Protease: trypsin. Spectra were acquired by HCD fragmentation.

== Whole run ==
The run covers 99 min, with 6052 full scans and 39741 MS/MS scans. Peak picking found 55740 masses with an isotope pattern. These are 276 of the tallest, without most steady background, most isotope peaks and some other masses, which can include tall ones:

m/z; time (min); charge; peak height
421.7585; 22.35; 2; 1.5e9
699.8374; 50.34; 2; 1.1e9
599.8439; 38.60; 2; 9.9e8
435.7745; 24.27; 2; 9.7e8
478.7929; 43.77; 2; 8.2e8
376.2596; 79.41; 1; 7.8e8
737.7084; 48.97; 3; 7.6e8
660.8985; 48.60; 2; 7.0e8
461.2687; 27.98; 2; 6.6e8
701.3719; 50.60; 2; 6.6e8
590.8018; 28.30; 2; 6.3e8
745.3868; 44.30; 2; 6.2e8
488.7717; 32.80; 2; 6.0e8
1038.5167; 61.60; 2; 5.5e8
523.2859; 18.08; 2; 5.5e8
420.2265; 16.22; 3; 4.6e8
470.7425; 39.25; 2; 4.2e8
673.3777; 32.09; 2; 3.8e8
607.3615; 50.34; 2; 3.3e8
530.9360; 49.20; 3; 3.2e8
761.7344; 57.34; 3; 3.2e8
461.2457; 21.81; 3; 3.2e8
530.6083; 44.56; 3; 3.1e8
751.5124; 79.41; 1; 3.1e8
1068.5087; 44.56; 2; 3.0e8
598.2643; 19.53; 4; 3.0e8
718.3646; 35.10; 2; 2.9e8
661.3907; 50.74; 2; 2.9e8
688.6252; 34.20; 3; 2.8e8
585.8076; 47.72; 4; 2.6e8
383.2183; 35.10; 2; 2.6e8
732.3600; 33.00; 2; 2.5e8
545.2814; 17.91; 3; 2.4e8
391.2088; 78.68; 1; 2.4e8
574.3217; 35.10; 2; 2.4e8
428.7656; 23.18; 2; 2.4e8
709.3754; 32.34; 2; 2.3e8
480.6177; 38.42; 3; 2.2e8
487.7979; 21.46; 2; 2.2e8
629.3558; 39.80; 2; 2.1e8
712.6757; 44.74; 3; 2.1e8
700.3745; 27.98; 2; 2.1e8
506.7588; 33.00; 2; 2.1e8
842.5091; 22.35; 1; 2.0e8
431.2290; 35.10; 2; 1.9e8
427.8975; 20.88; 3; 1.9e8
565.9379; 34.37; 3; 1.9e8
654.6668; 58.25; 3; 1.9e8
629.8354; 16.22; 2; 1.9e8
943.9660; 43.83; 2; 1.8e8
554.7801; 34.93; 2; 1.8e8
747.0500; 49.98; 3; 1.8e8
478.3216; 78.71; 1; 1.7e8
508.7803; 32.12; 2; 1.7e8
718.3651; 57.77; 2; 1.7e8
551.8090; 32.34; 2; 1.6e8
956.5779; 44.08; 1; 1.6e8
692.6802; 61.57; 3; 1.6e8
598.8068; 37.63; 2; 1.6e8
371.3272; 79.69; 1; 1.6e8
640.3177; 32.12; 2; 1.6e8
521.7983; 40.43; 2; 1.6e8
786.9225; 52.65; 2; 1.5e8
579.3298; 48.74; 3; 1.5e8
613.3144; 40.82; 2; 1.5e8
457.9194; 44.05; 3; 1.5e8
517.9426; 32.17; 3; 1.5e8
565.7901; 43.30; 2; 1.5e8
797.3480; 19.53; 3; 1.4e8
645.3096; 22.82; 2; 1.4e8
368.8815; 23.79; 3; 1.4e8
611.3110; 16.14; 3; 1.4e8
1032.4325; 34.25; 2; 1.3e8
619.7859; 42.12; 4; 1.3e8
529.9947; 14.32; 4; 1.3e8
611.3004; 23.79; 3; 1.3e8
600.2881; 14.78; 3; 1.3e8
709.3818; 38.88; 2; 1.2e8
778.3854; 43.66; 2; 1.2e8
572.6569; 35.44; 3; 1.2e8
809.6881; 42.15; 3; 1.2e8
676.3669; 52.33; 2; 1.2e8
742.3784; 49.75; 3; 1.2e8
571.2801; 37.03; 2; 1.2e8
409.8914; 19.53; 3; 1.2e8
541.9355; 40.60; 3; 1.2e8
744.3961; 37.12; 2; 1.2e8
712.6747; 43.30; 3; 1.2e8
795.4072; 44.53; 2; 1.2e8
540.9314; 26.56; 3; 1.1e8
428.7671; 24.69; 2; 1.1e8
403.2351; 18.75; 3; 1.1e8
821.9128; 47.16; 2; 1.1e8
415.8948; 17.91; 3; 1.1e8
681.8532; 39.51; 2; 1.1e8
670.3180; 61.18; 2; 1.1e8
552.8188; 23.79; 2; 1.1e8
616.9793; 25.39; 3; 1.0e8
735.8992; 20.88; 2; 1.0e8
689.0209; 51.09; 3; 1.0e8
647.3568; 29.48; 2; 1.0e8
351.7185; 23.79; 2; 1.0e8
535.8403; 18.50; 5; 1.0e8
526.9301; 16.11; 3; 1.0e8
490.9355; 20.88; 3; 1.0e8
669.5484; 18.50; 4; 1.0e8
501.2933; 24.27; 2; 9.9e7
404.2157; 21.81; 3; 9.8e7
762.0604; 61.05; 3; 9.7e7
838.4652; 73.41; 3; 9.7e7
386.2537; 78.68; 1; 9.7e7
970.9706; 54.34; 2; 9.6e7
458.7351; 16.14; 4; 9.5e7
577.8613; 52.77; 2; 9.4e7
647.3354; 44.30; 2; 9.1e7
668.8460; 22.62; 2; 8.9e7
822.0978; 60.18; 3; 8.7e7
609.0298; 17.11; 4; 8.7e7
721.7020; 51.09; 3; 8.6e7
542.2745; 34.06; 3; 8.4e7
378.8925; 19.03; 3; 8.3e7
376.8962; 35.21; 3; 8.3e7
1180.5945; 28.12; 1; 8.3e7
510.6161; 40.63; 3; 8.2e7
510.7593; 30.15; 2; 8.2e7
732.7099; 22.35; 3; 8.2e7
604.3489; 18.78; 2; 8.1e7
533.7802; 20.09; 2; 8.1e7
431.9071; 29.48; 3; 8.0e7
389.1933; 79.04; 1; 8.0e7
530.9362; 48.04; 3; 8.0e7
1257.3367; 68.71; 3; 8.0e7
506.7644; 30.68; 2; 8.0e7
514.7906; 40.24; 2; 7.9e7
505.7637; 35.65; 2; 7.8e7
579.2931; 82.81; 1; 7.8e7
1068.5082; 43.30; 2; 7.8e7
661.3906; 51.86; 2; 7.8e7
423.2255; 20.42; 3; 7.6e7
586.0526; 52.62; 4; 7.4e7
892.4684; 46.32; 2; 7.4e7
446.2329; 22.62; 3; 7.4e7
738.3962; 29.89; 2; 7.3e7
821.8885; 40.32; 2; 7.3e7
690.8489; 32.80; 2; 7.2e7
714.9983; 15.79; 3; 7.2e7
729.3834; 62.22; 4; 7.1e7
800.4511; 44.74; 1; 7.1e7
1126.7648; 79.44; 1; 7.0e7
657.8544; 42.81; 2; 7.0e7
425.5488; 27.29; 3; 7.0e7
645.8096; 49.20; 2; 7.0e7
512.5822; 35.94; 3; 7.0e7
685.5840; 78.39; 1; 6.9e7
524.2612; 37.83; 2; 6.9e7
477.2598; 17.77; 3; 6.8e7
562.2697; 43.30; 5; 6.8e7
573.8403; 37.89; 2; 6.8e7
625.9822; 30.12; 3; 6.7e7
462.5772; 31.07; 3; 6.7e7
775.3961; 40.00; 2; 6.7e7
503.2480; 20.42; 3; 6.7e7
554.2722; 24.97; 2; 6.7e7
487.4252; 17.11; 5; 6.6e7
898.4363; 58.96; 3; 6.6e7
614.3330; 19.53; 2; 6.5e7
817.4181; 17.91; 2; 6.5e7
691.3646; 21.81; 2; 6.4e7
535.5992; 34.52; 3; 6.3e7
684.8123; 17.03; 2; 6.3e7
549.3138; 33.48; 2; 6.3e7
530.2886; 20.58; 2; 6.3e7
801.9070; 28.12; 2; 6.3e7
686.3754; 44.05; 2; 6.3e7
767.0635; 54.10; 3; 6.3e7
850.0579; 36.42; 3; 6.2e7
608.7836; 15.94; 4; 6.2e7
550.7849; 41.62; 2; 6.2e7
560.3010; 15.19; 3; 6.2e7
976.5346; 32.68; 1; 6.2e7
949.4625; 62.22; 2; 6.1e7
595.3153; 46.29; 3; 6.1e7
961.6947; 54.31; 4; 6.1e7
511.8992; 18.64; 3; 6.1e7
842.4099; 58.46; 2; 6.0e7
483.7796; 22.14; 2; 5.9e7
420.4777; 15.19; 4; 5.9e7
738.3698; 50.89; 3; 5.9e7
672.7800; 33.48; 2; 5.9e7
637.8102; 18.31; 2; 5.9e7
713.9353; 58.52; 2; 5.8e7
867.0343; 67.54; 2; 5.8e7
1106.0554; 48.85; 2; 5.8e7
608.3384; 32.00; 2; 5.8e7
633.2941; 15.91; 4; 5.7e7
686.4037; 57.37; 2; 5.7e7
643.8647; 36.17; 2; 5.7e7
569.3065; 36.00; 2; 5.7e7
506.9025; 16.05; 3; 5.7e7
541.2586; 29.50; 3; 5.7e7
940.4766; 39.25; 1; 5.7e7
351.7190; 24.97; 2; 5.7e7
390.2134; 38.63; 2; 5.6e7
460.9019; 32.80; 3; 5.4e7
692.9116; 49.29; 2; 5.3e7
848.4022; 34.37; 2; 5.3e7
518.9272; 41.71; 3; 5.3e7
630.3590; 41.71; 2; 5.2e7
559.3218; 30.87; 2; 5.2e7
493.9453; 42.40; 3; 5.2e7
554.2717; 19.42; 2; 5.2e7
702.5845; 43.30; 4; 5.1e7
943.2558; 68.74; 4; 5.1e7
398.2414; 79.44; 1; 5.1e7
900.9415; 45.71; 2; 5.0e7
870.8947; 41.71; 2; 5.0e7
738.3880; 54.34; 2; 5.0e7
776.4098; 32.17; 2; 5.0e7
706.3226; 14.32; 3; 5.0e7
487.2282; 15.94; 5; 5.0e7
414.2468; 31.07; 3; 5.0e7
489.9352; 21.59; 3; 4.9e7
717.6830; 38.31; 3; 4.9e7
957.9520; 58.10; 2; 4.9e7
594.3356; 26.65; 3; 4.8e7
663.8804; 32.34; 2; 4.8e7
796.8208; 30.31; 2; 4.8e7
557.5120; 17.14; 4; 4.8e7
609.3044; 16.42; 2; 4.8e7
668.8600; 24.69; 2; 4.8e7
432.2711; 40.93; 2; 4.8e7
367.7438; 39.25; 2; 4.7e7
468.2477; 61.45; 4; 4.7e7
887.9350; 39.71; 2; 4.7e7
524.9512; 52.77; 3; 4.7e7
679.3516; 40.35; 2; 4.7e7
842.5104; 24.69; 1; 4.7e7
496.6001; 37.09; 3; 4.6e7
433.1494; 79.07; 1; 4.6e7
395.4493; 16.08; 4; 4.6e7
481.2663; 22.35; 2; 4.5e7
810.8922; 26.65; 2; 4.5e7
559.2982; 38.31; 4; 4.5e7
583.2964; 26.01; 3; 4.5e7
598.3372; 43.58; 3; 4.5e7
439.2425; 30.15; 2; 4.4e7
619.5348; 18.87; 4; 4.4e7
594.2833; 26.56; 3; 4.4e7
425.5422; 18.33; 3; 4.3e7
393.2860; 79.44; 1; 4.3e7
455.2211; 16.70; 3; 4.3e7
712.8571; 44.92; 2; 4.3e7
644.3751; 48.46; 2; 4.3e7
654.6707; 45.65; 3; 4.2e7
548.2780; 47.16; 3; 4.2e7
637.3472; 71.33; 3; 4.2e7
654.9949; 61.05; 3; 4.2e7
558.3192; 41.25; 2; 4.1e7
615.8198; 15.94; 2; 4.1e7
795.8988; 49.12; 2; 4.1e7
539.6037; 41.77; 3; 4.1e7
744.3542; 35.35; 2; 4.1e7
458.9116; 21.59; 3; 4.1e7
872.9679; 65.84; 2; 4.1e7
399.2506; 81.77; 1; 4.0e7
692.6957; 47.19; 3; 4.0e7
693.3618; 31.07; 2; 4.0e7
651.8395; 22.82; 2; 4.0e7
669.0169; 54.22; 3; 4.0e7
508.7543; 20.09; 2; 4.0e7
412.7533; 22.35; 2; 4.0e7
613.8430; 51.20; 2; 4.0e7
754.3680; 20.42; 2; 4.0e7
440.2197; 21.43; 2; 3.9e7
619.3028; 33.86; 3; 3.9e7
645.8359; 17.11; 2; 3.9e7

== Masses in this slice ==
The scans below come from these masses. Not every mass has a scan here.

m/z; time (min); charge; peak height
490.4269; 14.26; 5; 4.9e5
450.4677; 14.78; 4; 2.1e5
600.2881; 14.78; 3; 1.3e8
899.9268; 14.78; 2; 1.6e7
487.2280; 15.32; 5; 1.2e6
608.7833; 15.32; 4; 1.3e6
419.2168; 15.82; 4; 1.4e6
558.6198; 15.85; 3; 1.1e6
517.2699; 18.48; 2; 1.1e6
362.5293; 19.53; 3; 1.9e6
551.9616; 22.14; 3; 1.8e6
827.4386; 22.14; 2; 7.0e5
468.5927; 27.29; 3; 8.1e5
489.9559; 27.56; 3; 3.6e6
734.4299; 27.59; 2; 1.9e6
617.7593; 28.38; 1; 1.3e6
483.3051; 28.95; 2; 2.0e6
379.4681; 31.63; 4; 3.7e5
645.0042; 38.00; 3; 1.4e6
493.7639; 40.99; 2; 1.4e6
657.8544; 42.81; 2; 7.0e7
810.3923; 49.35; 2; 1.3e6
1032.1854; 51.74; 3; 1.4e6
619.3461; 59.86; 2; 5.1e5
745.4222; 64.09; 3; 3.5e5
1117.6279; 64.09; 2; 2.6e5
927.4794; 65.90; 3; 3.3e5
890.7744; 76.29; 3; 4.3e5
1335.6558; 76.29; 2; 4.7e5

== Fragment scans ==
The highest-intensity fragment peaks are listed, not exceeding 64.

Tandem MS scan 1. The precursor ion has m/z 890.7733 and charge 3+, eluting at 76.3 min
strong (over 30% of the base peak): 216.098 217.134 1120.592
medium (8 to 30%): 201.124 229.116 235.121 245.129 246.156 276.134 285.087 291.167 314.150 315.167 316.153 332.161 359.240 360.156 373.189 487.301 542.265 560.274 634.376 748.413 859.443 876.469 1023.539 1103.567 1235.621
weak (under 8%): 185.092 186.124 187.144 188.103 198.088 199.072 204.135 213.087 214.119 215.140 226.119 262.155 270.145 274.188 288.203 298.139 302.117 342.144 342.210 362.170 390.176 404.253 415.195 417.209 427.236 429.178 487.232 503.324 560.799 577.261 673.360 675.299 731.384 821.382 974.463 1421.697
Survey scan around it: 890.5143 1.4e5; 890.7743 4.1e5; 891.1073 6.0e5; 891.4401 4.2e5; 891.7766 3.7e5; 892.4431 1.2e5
Marked peaks:
1120.592  y9
216.098  b2
217.134  internal PF-CO
876.469  y7
315.167  b3
245.129  internal PF
560.274  internal PFSLD
748.413  y6
1023.539  y8
1235.621  y10
201.124  internal SL
332.161  internal PFS
246.156  y2
314.150  internal PFS-H2O
859.443  y7-NH3
359.240  y3
487.301  y4
360.156  internal FDP
373.189  internal PFQ
1103.567  y9-NH3
276.134  internal FQ
316.153  internal SLD
1421.697  y11
213.087  internal DP
390.176  internal FQN
185.092  internal DP-CO
199.072  b2-NH3
577.261  b5
186.124  internal NV-CO
560.799  y9 2+
415.195  internal DLW
362.170  internal VFD
731.384  y6-NH3
188.103  a2
673.360  internal PFSLDL
198.088  b2-H2O
342.210  y3-NH3
821.382  b7
214.119  internal NV
487.232  internal PFQN
298.139  b3-NH3
Possible peptides:
1. TNVFDPFSLDLWDPFQNFQLAR, probability 99%

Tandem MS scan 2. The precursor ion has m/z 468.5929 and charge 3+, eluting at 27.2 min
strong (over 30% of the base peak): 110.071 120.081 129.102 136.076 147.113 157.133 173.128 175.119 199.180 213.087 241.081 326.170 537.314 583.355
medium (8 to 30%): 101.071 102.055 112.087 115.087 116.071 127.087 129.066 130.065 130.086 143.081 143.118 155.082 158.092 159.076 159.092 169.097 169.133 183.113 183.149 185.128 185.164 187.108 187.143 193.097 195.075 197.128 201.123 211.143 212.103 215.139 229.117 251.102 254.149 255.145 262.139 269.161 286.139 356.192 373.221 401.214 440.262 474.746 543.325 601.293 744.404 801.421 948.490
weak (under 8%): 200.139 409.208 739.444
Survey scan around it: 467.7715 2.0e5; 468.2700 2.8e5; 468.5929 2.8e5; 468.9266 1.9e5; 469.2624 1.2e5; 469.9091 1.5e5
Marked peaks:
120.081  immonium F
175.119  y1
157.133  a2
801.421  y8
102.055  immonium E
401.214  y3
185.128  b2
948.490  y9
474.746  y9 2+
112.087  immonium R-NH3
158.092  y1-NH3
744.404  y7
Possible peptides:
1. LAASLFGGSAKPER, probability 90%

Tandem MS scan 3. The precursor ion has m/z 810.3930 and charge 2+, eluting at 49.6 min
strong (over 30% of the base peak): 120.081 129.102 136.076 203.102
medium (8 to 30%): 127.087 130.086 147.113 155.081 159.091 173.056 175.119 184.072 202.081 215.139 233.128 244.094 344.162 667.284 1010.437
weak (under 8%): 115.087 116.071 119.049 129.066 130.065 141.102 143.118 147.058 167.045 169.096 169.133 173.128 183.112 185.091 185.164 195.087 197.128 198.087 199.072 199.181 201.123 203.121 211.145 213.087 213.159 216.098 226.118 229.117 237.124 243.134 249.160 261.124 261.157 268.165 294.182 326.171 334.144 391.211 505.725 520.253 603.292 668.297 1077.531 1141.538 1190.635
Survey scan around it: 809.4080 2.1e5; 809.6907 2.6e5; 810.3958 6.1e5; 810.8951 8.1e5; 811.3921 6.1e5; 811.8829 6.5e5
Marked peaks:
203.102  y2
136.076  immonium Y
667.284  b6
1010.437  b9-H2O
185.091  y2-H2O
1141.538  b10
603.292  b6-CH4SO
195.087  b2
391.211  b4
520.253  b5
505.725  b9-H2O 2+
1077.531  b10-CH4SO
326.171  internal PVE
Possible peptides:
1. HGPVEM(+15.99)PYTLLYPS, probability 80%
2. something else, probability 20%

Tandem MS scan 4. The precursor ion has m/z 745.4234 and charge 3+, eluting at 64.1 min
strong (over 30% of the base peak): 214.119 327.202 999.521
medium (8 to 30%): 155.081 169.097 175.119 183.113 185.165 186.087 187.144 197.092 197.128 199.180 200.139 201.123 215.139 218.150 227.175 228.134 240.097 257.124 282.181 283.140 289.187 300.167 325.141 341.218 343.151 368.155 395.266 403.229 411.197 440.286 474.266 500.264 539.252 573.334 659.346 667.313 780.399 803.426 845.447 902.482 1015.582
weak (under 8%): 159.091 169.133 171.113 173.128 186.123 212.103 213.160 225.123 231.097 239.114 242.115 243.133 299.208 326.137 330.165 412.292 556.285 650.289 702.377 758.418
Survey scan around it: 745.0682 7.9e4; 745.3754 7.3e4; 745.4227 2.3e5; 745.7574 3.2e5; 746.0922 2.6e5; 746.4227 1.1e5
Marked peaks:
214.119  b2
327.202  b3
200.139  y2-H2O
283.140  internal PGQ
803.426  y8
341.218  internal NIL
440.286  b4
257.124  internal ANA
411.197  internal PGQQ
218.150  y2
667.313  internal PGQQQQ
474.266  y5
403.229  y4
201.123  y2-NH3
289.187  y3
1015.582  y10
573.334  y6
197.092  b2-NH3
702.377  y7
186.123  a2
330.165  internal VTE
412.292  a4
299.208  a3
Possible peptides:
1. VNILLPGQQQQLVTEVANAAK, probability 99%

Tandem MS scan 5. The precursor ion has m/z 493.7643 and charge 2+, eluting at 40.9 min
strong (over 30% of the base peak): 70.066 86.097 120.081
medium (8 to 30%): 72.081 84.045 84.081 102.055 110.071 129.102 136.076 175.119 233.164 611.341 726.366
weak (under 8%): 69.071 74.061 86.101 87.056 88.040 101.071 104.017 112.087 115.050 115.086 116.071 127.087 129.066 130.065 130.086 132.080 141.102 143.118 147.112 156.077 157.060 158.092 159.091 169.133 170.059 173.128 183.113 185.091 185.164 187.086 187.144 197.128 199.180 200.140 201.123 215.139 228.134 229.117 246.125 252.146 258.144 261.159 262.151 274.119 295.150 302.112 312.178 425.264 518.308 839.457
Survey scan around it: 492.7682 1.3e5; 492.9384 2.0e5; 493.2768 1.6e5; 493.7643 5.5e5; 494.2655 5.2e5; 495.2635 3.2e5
Marked peaks:
86.097  immonium L/I
120.081  immonium F
175.119  y1
233.164  a2
110.071  immonium H
726.366  y5
611.341  y4
159.091  immonium W
201.123  internal ID-CO
312.178  y2
158.092  y1-NH3
88.040  immonium D
295.150  y2-NH3
425.264  y3
112.087  immonium R-NH3
274.119  internal DW-CO
839.457  y6
261.159  b2
229.117  internal ID
302.112  internal DW
Possible peptides:
1. FIDWLHR, probability 98%

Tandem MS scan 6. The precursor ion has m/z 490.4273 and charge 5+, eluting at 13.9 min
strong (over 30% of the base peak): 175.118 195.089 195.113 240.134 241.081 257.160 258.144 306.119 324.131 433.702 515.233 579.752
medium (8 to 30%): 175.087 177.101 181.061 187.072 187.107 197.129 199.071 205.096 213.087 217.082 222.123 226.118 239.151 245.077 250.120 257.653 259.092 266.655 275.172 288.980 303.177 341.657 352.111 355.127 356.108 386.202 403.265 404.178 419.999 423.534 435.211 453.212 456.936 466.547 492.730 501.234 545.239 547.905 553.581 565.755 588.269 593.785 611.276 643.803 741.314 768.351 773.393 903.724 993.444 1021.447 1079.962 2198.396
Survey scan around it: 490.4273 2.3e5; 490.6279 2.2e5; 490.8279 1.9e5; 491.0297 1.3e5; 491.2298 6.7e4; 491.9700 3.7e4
Marked peaks:
195.089  b2
258.144  y2-NH3
579.752  b9 2+
257.160  y2-H2O
324.131  b3
306.119  b3-H2O
515.233  b8 2+
433.702  b7 2+
501.234  internal KQED
341.657  b5 2+
643.803  b10 2+
257.653  y4-H2O 2+
275.172  y2
553.581  b13 3+
403.265  y3
453.212  y7 2+
386.202  internal EKQ
266.655  y4 2+
Possible peptides:
1. HGEW(+15.99)RPSYEKQEDEEEKQK, probability 70%
2. something else, probability 30%

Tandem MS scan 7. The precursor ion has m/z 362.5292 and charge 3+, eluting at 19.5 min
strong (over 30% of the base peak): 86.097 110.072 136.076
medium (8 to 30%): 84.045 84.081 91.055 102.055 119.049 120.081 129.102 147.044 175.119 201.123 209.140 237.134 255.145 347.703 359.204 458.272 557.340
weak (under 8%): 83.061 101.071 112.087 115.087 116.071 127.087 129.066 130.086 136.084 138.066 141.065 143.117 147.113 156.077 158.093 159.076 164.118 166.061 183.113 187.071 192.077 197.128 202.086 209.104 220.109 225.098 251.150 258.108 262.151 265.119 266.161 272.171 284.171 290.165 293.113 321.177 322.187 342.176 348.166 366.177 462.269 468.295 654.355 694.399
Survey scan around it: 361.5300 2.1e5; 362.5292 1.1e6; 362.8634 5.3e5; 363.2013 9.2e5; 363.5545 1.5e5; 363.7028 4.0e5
Marked peaks:
136.076  immonium Y
110.072  immonium H
458.272  y4
557.340  y5
175.119  y1
209.140  internal VH-CO
237.134  internal VH
347.703  y6 2+
255.145  y2-NH3
359.204  y3
102.055  immonium E
84.045  immonium E-H2O
348.166  internal EVH-H2O
272.171  y2
366.177  internal EVH
158.093  y1-NH3
694.399  y6
112.087  immonium R-NH3
342.176  y3-NH3
293.113  b2
Possible peptides:
1. YEVHVVSPR, probability 99%

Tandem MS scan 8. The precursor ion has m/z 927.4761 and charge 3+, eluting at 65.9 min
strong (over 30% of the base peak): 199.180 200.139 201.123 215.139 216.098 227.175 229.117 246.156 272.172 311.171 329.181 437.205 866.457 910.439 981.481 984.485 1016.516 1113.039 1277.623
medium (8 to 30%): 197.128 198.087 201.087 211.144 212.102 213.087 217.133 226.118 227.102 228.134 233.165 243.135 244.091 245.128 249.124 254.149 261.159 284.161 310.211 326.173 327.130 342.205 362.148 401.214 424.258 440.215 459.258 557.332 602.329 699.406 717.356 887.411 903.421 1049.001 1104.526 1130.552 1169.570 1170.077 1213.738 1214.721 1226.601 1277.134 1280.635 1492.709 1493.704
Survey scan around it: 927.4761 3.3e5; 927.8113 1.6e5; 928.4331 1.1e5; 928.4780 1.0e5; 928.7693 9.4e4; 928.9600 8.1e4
Marked peaks:
199.180  a2
227.175  b2
1113.039  y19 2+
866.457  y7
329.181  internal LTN
311.171  internal LTN-H2O
981.481  y8
984.485  y17 2+
1280.635  y11
1170.077  y20 2+ isotope
1493.704  y13 isotope
1104.526  y19-NH3 2+
1492.709  y13
1277.134  y22 2+
1049.001  y18 2+
1226.601  y21 2+
326.173  internal PDI
245.128  y2-NH3
424.258  b4-H2O
310.211  b3-H2O
1169.570  y20 2+
Possible peptides:
1. LLTNIQEFTARPDIADDC(+57.02)FLLASR as its M+1 isotope, probability 90%

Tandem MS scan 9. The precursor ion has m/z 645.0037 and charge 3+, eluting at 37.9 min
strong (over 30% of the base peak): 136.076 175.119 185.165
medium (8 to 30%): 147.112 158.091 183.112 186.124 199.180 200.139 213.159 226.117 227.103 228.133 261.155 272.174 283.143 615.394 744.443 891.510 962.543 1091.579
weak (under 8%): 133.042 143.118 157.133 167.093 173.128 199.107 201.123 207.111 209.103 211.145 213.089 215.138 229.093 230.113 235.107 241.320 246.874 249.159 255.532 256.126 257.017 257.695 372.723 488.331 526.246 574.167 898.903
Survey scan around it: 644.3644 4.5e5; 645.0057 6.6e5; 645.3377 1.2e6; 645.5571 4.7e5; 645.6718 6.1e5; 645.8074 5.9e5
Marked peaks:
185.165  a2
175.119  y1
213.159  b2
891.510  y8
615.394  y6
158.091  y1-NH3
744.443  y7
962.543  y9
1091.579  y10
133.042  immonium C(cam)
372.723  y7 2+
Possible peptides:
1. VLLNNC(+57.02)QEAFEGAGK(+14.02)LR, probability 35%
2. something else, probability 65%

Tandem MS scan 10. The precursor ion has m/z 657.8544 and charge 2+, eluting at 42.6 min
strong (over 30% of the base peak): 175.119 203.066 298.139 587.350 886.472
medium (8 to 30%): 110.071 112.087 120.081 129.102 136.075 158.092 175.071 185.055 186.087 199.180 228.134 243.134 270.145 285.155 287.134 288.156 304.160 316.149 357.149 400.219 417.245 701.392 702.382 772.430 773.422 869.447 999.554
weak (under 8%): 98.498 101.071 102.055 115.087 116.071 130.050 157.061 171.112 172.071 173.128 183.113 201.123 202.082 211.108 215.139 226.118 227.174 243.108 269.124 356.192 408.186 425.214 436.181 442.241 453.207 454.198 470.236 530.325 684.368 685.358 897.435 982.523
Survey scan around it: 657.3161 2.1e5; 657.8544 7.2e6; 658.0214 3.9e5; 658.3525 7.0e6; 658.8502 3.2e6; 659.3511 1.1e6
Marked peaks:
298.139  b3-H2O
175.119  y1
886.472  y8
587.350  y5
203.066  b2
316.149  b3
185.055  b2-H2O
772.430  y7
999.554  y9
175.071  a2
199.180  internal LI-CO
701.392  y6
417.245  y3
158.092  y1-NH3
287.134  y2-NH3
869.447  y8-NH3
304.160  y2
400.219  y3-NH3
357.149  internal NANG
186.087  internal NA
243.134  internal IE
285.155  internal NGL
228.134  internal IN
112.087  immonium R-NH3
288.156  a3
173.128  internal SL-CO
684.368  y6-NH3
201.123  internal SL
227.174  internal LI
243.108  internal ANG
172.071  internal NG
102.055  immonium E
530.325  y4
982.523  y9-NH3
215.139  internal IE-CO
356.192  internal ANGL
183.113  internal SL-H2O
171.112  internal GL
Possible peptides:
1. DSLINANGLIER, probability 50%
2. DSLINANGIIER, probability 50%
I/L variants: identical fragment masses.

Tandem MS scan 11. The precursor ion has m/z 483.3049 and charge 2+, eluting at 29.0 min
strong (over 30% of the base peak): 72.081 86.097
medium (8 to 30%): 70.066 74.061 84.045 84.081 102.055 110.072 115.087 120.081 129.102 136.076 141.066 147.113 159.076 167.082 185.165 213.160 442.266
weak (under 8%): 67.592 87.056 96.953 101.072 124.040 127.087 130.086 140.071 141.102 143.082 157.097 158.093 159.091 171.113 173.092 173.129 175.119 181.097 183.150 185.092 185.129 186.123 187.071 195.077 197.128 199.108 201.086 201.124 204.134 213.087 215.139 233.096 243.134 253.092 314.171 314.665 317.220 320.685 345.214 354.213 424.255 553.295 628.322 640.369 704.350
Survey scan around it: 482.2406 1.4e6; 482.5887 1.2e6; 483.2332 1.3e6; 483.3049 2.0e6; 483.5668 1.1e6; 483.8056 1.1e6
Marked peaks:
86.097  immonium L/I
72.081  immonium V
70.066  immonium P
442.266  y4
185.165  a2
213.160  b2
84.081  immonium K-NH3
129.102  y1-H2O
147.113  y1
74.061  immonium T
130.086  y1-NH3
345.214  y3
640.369  y6
199.108  internal PT
320.685  y6 2+
424.255  y4-H2O
171.113  internal PT-CO
181.097  internal PT-H2O
Possible peptides:
1. VLLPTPPTK, probability 98%

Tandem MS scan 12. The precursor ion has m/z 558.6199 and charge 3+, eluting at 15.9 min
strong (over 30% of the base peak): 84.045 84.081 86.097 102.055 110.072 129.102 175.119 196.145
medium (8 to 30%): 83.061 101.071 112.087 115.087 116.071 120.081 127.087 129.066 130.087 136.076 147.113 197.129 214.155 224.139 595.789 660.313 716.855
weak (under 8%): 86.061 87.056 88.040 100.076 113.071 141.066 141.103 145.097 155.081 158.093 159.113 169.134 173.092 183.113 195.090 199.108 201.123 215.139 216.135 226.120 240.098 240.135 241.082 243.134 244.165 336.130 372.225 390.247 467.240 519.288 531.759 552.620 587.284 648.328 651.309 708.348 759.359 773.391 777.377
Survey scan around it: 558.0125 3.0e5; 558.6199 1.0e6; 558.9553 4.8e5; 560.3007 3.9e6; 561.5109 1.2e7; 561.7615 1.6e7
Marked peaks:
86.097  immonium L/I
84.081  immonium K-NH3
84.045  immonium E-H2O
175.119  y1
102.055  immonium E
716.855  y11 2+
101.071  a1
224.139  b2-H2O
214.155  a2
660.313  y10 2+
112.087  immonium R-NH3
595.789  y9 2+
651.309  y10-H2O 2+
467.240  y7 2+
777.377  y6
390.247  y3
587.284  y9-NH3 2+
158.093  y1-NH3
708.348  y11-NH3 2+
552.620  p-H2O 3+
531.759  y8 2+
519.288  y4
648.328  y5
759.359  y6-H2O
773.391  y12 2+
Possible peptides:
1. QLLEQEREEESKR, probability 99%

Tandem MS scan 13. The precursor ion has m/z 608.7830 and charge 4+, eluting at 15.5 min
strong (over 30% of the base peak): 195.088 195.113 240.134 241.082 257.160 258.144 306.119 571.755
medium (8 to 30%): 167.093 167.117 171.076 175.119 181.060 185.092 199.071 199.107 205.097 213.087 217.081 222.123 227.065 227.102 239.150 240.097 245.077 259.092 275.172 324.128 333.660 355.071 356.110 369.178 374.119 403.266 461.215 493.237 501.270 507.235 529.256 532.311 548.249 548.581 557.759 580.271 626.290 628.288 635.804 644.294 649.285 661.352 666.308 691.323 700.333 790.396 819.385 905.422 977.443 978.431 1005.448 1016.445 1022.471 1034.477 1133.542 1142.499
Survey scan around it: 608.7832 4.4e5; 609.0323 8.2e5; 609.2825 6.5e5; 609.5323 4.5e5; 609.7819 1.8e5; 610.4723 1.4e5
Marked peaks:
195.088  b2
571.755  b9 2+
258.144  y2-NH3
257.160  y2-H2O
306.119  b3-H2O
275.172  y2
790.396  y6
324.128  b3
167.093  a2
905.422  y7
635.804  b10 2+
333.660  b5 2+
529.256  internal GEWR
661.352  y5
403.266  y3
691.323  b11-NH3 2+
507.235  b8 2+
356.110  internal EDE-H2O
548.581  b13 3+ isotope
532.311  y4
1034.477  y8
666.308  b5
374.119  internal EDE
649.285  b5-NH3
1016.445  y8-H2O
1142.499  b9
548.249  b13 3+
Possible peptides:
1. HGEWRPSYEKQEDEEEKQK, probability 99%

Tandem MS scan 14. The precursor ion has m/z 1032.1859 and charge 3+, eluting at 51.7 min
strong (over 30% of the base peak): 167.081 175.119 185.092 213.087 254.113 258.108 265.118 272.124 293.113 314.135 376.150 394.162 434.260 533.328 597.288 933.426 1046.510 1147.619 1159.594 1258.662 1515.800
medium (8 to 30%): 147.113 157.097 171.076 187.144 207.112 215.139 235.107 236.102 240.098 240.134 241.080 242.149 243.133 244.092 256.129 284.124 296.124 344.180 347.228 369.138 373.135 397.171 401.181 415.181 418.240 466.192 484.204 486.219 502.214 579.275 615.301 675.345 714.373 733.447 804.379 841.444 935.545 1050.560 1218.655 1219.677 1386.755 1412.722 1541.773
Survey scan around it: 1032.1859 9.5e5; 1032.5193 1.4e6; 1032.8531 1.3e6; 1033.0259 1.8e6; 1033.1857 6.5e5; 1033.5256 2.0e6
Marked peaks:
1147.619  y11
434.260  y4
533.328  y5
1218.655  y12
147.113  y1
935.545  y9
733.447  y7
347.228  y3
841.444  b7
1050.560  y10
Possible peptides:
1. VKDQELQQEATTSPSSFAPDTTSIVSSIK, probability 90%

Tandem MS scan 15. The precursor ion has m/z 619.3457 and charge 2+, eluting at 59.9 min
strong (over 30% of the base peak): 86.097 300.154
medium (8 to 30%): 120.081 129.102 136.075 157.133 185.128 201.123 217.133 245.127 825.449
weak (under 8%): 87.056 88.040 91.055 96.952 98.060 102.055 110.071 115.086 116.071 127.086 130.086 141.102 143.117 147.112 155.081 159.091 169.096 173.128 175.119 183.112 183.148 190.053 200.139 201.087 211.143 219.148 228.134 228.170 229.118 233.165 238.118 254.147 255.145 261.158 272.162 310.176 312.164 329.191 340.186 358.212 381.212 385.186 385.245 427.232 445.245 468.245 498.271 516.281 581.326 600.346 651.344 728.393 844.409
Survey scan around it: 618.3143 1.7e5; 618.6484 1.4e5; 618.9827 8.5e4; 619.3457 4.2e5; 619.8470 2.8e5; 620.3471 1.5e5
Marked peaks:
86.097  immonium L/I
300.154  b3
120.081  immonium F
157.133  a2
185.128  b2
245.127  internal PF
201.123  internal LS
136.075  immonium Y
129.102  y1-H2O
825.449  y7
217.133  internal PF-CO
468.245  y4
358.212  internal IPF
147.112  y1
310.176  y2
130.086  y1-NH3
581.326  y5
183.148  internal IP-CO
261.158  internal FL
381.212  y3
183.112  internal LS-H2O
445.245  internal PFLS
211.143  internal IP
516.281  internal PFLSA
272.162  a3
229.118  internal DI
728.393  y6
233.165  internal FL-CO
88.040  immonium D
173.128  internal LS-CO
Possible peptides:
1. IADIPFLSAYK, probability 99%

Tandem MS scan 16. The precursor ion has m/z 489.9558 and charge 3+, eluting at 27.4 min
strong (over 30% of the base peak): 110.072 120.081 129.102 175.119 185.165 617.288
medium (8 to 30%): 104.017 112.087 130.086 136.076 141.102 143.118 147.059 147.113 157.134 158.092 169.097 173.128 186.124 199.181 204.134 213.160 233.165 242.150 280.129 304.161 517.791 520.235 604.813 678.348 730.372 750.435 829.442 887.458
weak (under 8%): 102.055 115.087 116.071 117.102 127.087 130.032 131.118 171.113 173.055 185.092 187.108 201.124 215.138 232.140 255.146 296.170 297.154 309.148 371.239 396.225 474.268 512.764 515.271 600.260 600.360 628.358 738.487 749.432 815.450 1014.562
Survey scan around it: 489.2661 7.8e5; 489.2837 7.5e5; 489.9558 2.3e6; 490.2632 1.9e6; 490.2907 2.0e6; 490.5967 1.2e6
Marked peaks:
175.119  y1
617.288  y5
185.165  a2
304.161  y2
213.160  b2
829.442  y7
730.372  y6
158.092  y1-NH3
520.235  y4
112.087  immonium R-NH3
1014.562  y8
309.148  y5 2+
738.487  b6
600.260  y5-NH3
102.055  immonium E
628.358  y10 2+
Possible peptides:
1. VIIQK(+57.02)VIPSEER, probability 90%

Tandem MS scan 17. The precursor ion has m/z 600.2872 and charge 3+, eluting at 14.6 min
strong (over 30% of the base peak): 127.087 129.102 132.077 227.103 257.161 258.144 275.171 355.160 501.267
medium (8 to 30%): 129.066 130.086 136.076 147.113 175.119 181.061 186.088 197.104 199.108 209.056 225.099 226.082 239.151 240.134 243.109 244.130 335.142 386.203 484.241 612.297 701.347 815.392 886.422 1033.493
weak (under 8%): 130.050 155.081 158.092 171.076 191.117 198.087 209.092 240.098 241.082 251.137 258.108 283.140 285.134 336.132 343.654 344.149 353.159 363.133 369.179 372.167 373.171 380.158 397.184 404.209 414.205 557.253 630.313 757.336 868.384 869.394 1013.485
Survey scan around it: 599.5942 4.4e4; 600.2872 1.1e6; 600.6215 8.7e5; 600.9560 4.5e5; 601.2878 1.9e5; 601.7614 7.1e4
Marked peaks:
501.267  y4
129.102  y1-H2O
258.144  y2-NH3
227.103  internal EP
355.160  internal PEQ
275.171  y2
257.161  y2-H2O
130.086  y1-NH3
226.082  b2-NH3
147.113  y1
225.099  b2-H2O
243.109  b2
199.108  internal EP-CO
484.241  y4-NH3
886.422  y8
386.203  y3-H2O
815.392  y7
1033.493  y9
186.088  internal AN
612.297  y5-H2O
701.347  y6
404.209  y3
353.159  internal QSH
285.134  internal HF
209.092  internal EP-H2O
397.184  b3-NH3
251.137  y4 2+
372.167  internal SHF
869.394  y8-NH3
630.313  y5
258.108  internal EQ
414.205  b3
240.098  internal EQ-H2O
158.092  internal AN-CO
Possible peptides:
1. NQK(+43.01)QSHFANAEPEQK, probability 90%

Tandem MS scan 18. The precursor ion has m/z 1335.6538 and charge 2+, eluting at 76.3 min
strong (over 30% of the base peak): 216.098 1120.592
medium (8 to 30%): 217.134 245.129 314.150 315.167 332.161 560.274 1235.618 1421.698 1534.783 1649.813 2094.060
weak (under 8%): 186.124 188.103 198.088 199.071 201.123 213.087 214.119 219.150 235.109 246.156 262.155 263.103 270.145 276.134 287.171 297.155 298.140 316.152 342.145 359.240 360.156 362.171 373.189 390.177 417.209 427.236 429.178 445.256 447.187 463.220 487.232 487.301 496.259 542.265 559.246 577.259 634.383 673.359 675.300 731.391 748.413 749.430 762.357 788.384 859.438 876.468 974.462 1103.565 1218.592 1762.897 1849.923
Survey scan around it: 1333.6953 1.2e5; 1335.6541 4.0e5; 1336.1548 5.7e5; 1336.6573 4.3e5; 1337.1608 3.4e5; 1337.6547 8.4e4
Same neutral mass as scan 1, at another charge and at about the same time. The peaks in common include scan 1's y2, y3, y4, y6, y7, y9, y10 and y11.
Marked peaks:
1120.592  y9
216.098  b2
315.167  b3
217.134  internal PF-CO
1235.618  y10
560.274  internal PFSLD
245.129  internal PF
1421.698  y11
332.161  internal PFS
1534.783  y12
1649.813  y13
2094.060  y17
314.150  internal PFS-H2O
1103.565  y9-NH3
246.156  y2
748.413  y6
1849.923  y15
359.240  y3
360.156  internal FDP
487.301  y4
876.468  y7
362.171  internal VFD
373.189  internal PFQ
186.124  internal NV-CO
1762.897  y14
214.119  internal NV
390.177  internal FQN
199.071  b2-NH3
859.438  y7-NH3
188.103  a2
673.359  internal PFSLDL
201.123  internal SL
316.152  internal SLD
287.171  a3
577.259  b5
213.087  internal DP
487.232  internal PFQN
1218.592  y10-NH3
198.088  b2-H2O
762.357  internal PFQNFQ
263.103  internal FD
298.140  b3-NH3
297.155  b3-H2O
559.246  b5-H2O
235.109  internal FS
447.187  internal DPFS
731.391  y6-NH3
276.134  internal FQ
463.220  internal FSLD
Possible peptides:
1. TNVFDPFSLDLWDPFQNFQLAR, probability 99%

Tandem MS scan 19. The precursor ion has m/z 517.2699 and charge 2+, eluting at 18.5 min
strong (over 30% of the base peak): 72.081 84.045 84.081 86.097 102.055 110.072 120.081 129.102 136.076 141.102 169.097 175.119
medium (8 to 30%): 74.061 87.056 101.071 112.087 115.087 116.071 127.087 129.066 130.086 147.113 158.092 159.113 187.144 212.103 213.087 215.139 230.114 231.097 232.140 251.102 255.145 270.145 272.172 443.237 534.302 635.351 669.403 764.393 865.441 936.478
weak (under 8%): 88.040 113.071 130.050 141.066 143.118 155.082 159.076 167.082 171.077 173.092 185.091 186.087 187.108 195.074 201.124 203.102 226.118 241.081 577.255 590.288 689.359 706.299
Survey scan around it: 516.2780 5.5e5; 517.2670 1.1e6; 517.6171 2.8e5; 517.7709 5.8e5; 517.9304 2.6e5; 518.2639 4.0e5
Marked peaks:
141.102  a2
84.045  immonium E-H2O
102.055  immonium E
136.076  immonium Y
72.081  immonium V
169.097  b2
175.119  y1
74.061  immonium T
865.441  y7
255.145  y2-NH3
272.172  y2
635.351  y5
936.478  y8
112.087  immonium R-NH3
158.092  y1-NH3
764.393  y6
534.302  y4
270.145  b3
Possible peptides:
1. PATETYVPR, probability 99%

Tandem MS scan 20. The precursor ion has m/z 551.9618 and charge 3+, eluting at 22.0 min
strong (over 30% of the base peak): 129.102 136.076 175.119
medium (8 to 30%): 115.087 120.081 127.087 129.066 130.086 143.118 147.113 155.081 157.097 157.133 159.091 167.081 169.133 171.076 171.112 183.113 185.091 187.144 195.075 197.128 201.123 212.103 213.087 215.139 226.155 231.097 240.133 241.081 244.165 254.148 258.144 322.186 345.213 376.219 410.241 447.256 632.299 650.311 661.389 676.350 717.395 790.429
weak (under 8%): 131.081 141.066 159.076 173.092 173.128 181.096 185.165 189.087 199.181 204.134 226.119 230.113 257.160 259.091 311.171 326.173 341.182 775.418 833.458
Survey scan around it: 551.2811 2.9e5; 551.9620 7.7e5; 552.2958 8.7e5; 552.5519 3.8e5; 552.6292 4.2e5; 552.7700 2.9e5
Marked peaks:
129.102  y1-H2O
147.113  y1
130.086  y1-NH3
231.097  a2
650.311  b6-H2O
447.256  y4
376.219  y3
241.081  b2-H2O
258.144  y2-NH3
410.241  internal PKPS
661.389  y6
790.429  y7
257.160  y2-H2O
326.173  internal PVE
259.091  b2
Possible peptides:
1. EEPKPSPVETLATQK, probability 90%

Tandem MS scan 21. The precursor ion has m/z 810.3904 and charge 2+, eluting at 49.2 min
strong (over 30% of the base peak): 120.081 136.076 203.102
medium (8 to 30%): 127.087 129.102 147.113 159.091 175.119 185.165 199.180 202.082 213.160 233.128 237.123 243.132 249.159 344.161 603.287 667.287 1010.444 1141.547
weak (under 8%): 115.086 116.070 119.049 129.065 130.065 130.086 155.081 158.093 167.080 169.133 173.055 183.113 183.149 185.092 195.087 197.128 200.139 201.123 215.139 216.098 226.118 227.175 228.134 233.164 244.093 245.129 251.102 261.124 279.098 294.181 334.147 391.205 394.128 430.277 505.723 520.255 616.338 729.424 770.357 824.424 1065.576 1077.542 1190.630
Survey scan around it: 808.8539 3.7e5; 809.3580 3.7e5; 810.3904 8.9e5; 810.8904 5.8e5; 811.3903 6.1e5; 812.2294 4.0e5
Marked peaks:
136.076  immonium Y
203.102  y2
667.287  b6
1141.547  b10
1010.444  b9-H2O
603.287  b6-CH4SO
520.255  b5
185.092  y2-H2O
505.723  b9-H2O 2+
1077.542  b10-CH4SO
195.087  b2
391.205  b4
Possible peptides:
1. HGPVEM(+15.99)PYTLLYPS, probability 70%
2. something else, probability 30%

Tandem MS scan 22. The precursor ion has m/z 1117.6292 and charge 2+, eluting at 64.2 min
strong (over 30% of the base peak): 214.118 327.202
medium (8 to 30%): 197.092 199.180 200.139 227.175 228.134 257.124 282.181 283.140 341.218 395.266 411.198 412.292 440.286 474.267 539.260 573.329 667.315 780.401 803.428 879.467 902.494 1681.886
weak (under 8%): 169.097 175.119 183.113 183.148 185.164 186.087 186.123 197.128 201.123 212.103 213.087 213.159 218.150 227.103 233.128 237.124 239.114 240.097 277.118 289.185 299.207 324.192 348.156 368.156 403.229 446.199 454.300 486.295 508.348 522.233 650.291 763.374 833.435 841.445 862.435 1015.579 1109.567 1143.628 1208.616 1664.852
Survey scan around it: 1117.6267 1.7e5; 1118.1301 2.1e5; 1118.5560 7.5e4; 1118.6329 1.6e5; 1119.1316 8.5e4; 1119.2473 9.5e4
The same neutral mass as scan 4, in a different charge state and at about the same time. Recurring here: that scan's b4, y2, y3, y4, y5, y6, y8 and y10.
Marked peaks:
214.118  b2
327.202  b3
341.218  internal NIL
1681.886  y16
283.140  internal PGQ
227.175  internal IL
440.286  b4
228.134  internal NI
200.139  y2-H2O
411.198  internal PGQQ
803.428  y8
474.267  y5
199.180  internal IL-CO
902.494  y9
539.260  internal PGQQQ
667.315  internal PGQQQQ
412.292  a4
573.329  y6
257.124  internal QQ
197.092  b2-NH3
218.150  y2
299.207  a3
186.123  a2
1015.579  y10
403.229  y4
1664.852  y16-NH3
454.300  internal NILL
289.185  y3
201.123  y2-NH3
841.445  y16 2+
213.159  internal LV
185.164  internal LV-CO
186.087  internal GQ
1143.628  y11
Possible peptides:
1. VNILLPGQQQQLVTEVANAAK, probability 99%

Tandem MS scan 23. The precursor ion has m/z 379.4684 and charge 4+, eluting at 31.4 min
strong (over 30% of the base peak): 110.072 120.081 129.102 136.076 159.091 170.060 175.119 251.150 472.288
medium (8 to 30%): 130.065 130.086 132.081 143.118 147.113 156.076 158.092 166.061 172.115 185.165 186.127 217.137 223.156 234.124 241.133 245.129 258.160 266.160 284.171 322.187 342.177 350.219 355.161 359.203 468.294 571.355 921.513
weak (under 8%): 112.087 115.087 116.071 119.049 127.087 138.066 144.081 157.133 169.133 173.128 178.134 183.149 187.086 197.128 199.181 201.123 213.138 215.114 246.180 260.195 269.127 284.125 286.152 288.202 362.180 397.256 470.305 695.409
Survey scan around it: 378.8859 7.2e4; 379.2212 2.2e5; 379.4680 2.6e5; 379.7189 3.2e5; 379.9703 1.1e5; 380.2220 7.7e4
Marked peaks:
110.072  immonium H
129.102  y1-H2O
217.137  a2
147.113  y1
130.086  y1-NH3
284.171  y2
266.160  y2-H2O
350.219  internal VLH
921.513  y9
322.187  internal ALH
245.129  b2
355.161  internal PEGA
468.294  y4
284.125  internal PEG
695.409  y7
397.256  y3
Possible peptides:
1. MLVLHPEGAVALHK, probability 99%

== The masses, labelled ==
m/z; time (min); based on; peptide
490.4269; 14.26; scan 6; HGEW(+15.99)RPSYEKQEDEEEKQK (uncertain)
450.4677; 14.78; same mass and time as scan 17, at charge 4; NQK(+43.01)QSHFANAEPEQK
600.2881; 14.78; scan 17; NQK(+43.01)QSHFANAEPEQK
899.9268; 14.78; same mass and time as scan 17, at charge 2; NQK(+43.01)QSHFANAEPEQK
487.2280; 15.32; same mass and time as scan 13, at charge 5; HGEWRPSYEKQEDEEEKQK
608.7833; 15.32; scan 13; HGEWRPSYEKQEDEEEKQK
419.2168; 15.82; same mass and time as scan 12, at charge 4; QLLEQEREEESKR
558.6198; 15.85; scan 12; QLLEQEREEESKR
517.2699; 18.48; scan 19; PATETYVPR
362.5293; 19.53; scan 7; YEVHVVSPR
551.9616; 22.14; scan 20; EEPKPSPVETLATQK
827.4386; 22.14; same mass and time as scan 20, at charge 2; EEPKPSPVETLATQK
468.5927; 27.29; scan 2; LAASLFGGSAKPER
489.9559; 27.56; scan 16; VIIQK(+57.02)VIPSEER
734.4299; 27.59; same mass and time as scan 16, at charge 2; VIIQK(+57.02)VIPSEER
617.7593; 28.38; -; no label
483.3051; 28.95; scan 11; VLLPTPPTK
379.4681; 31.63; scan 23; MLVLHPEGAVALHK
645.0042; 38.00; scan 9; VLLNNC(+57.02)QEAFEGAGK(+14.02)LR (only a guess)
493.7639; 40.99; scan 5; FIDWLHR
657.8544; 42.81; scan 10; DSLINANGLIER (I or L uncertain)
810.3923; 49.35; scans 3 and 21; HGPVEM(+15.99)PYTLLYPS (uncertain)
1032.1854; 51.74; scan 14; VKDQELQQEATTSPSSFAPDTTSIVSSIK
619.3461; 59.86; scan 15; IADIPFLSAYK
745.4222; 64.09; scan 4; VNILLPGQQQQLVTEVANAAK
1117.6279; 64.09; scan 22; VNILLPGQQQQLVTEVANAAK
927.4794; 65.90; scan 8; LLTNIQEFTARPDIADDC(+57.02)FLLASR as its M+1 isotope
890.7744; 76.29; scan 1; TNVFDPFSLDLWDPFQNFQLAR
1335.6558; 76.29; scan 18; TNVFDPFSLDLWDPFQNFQLAR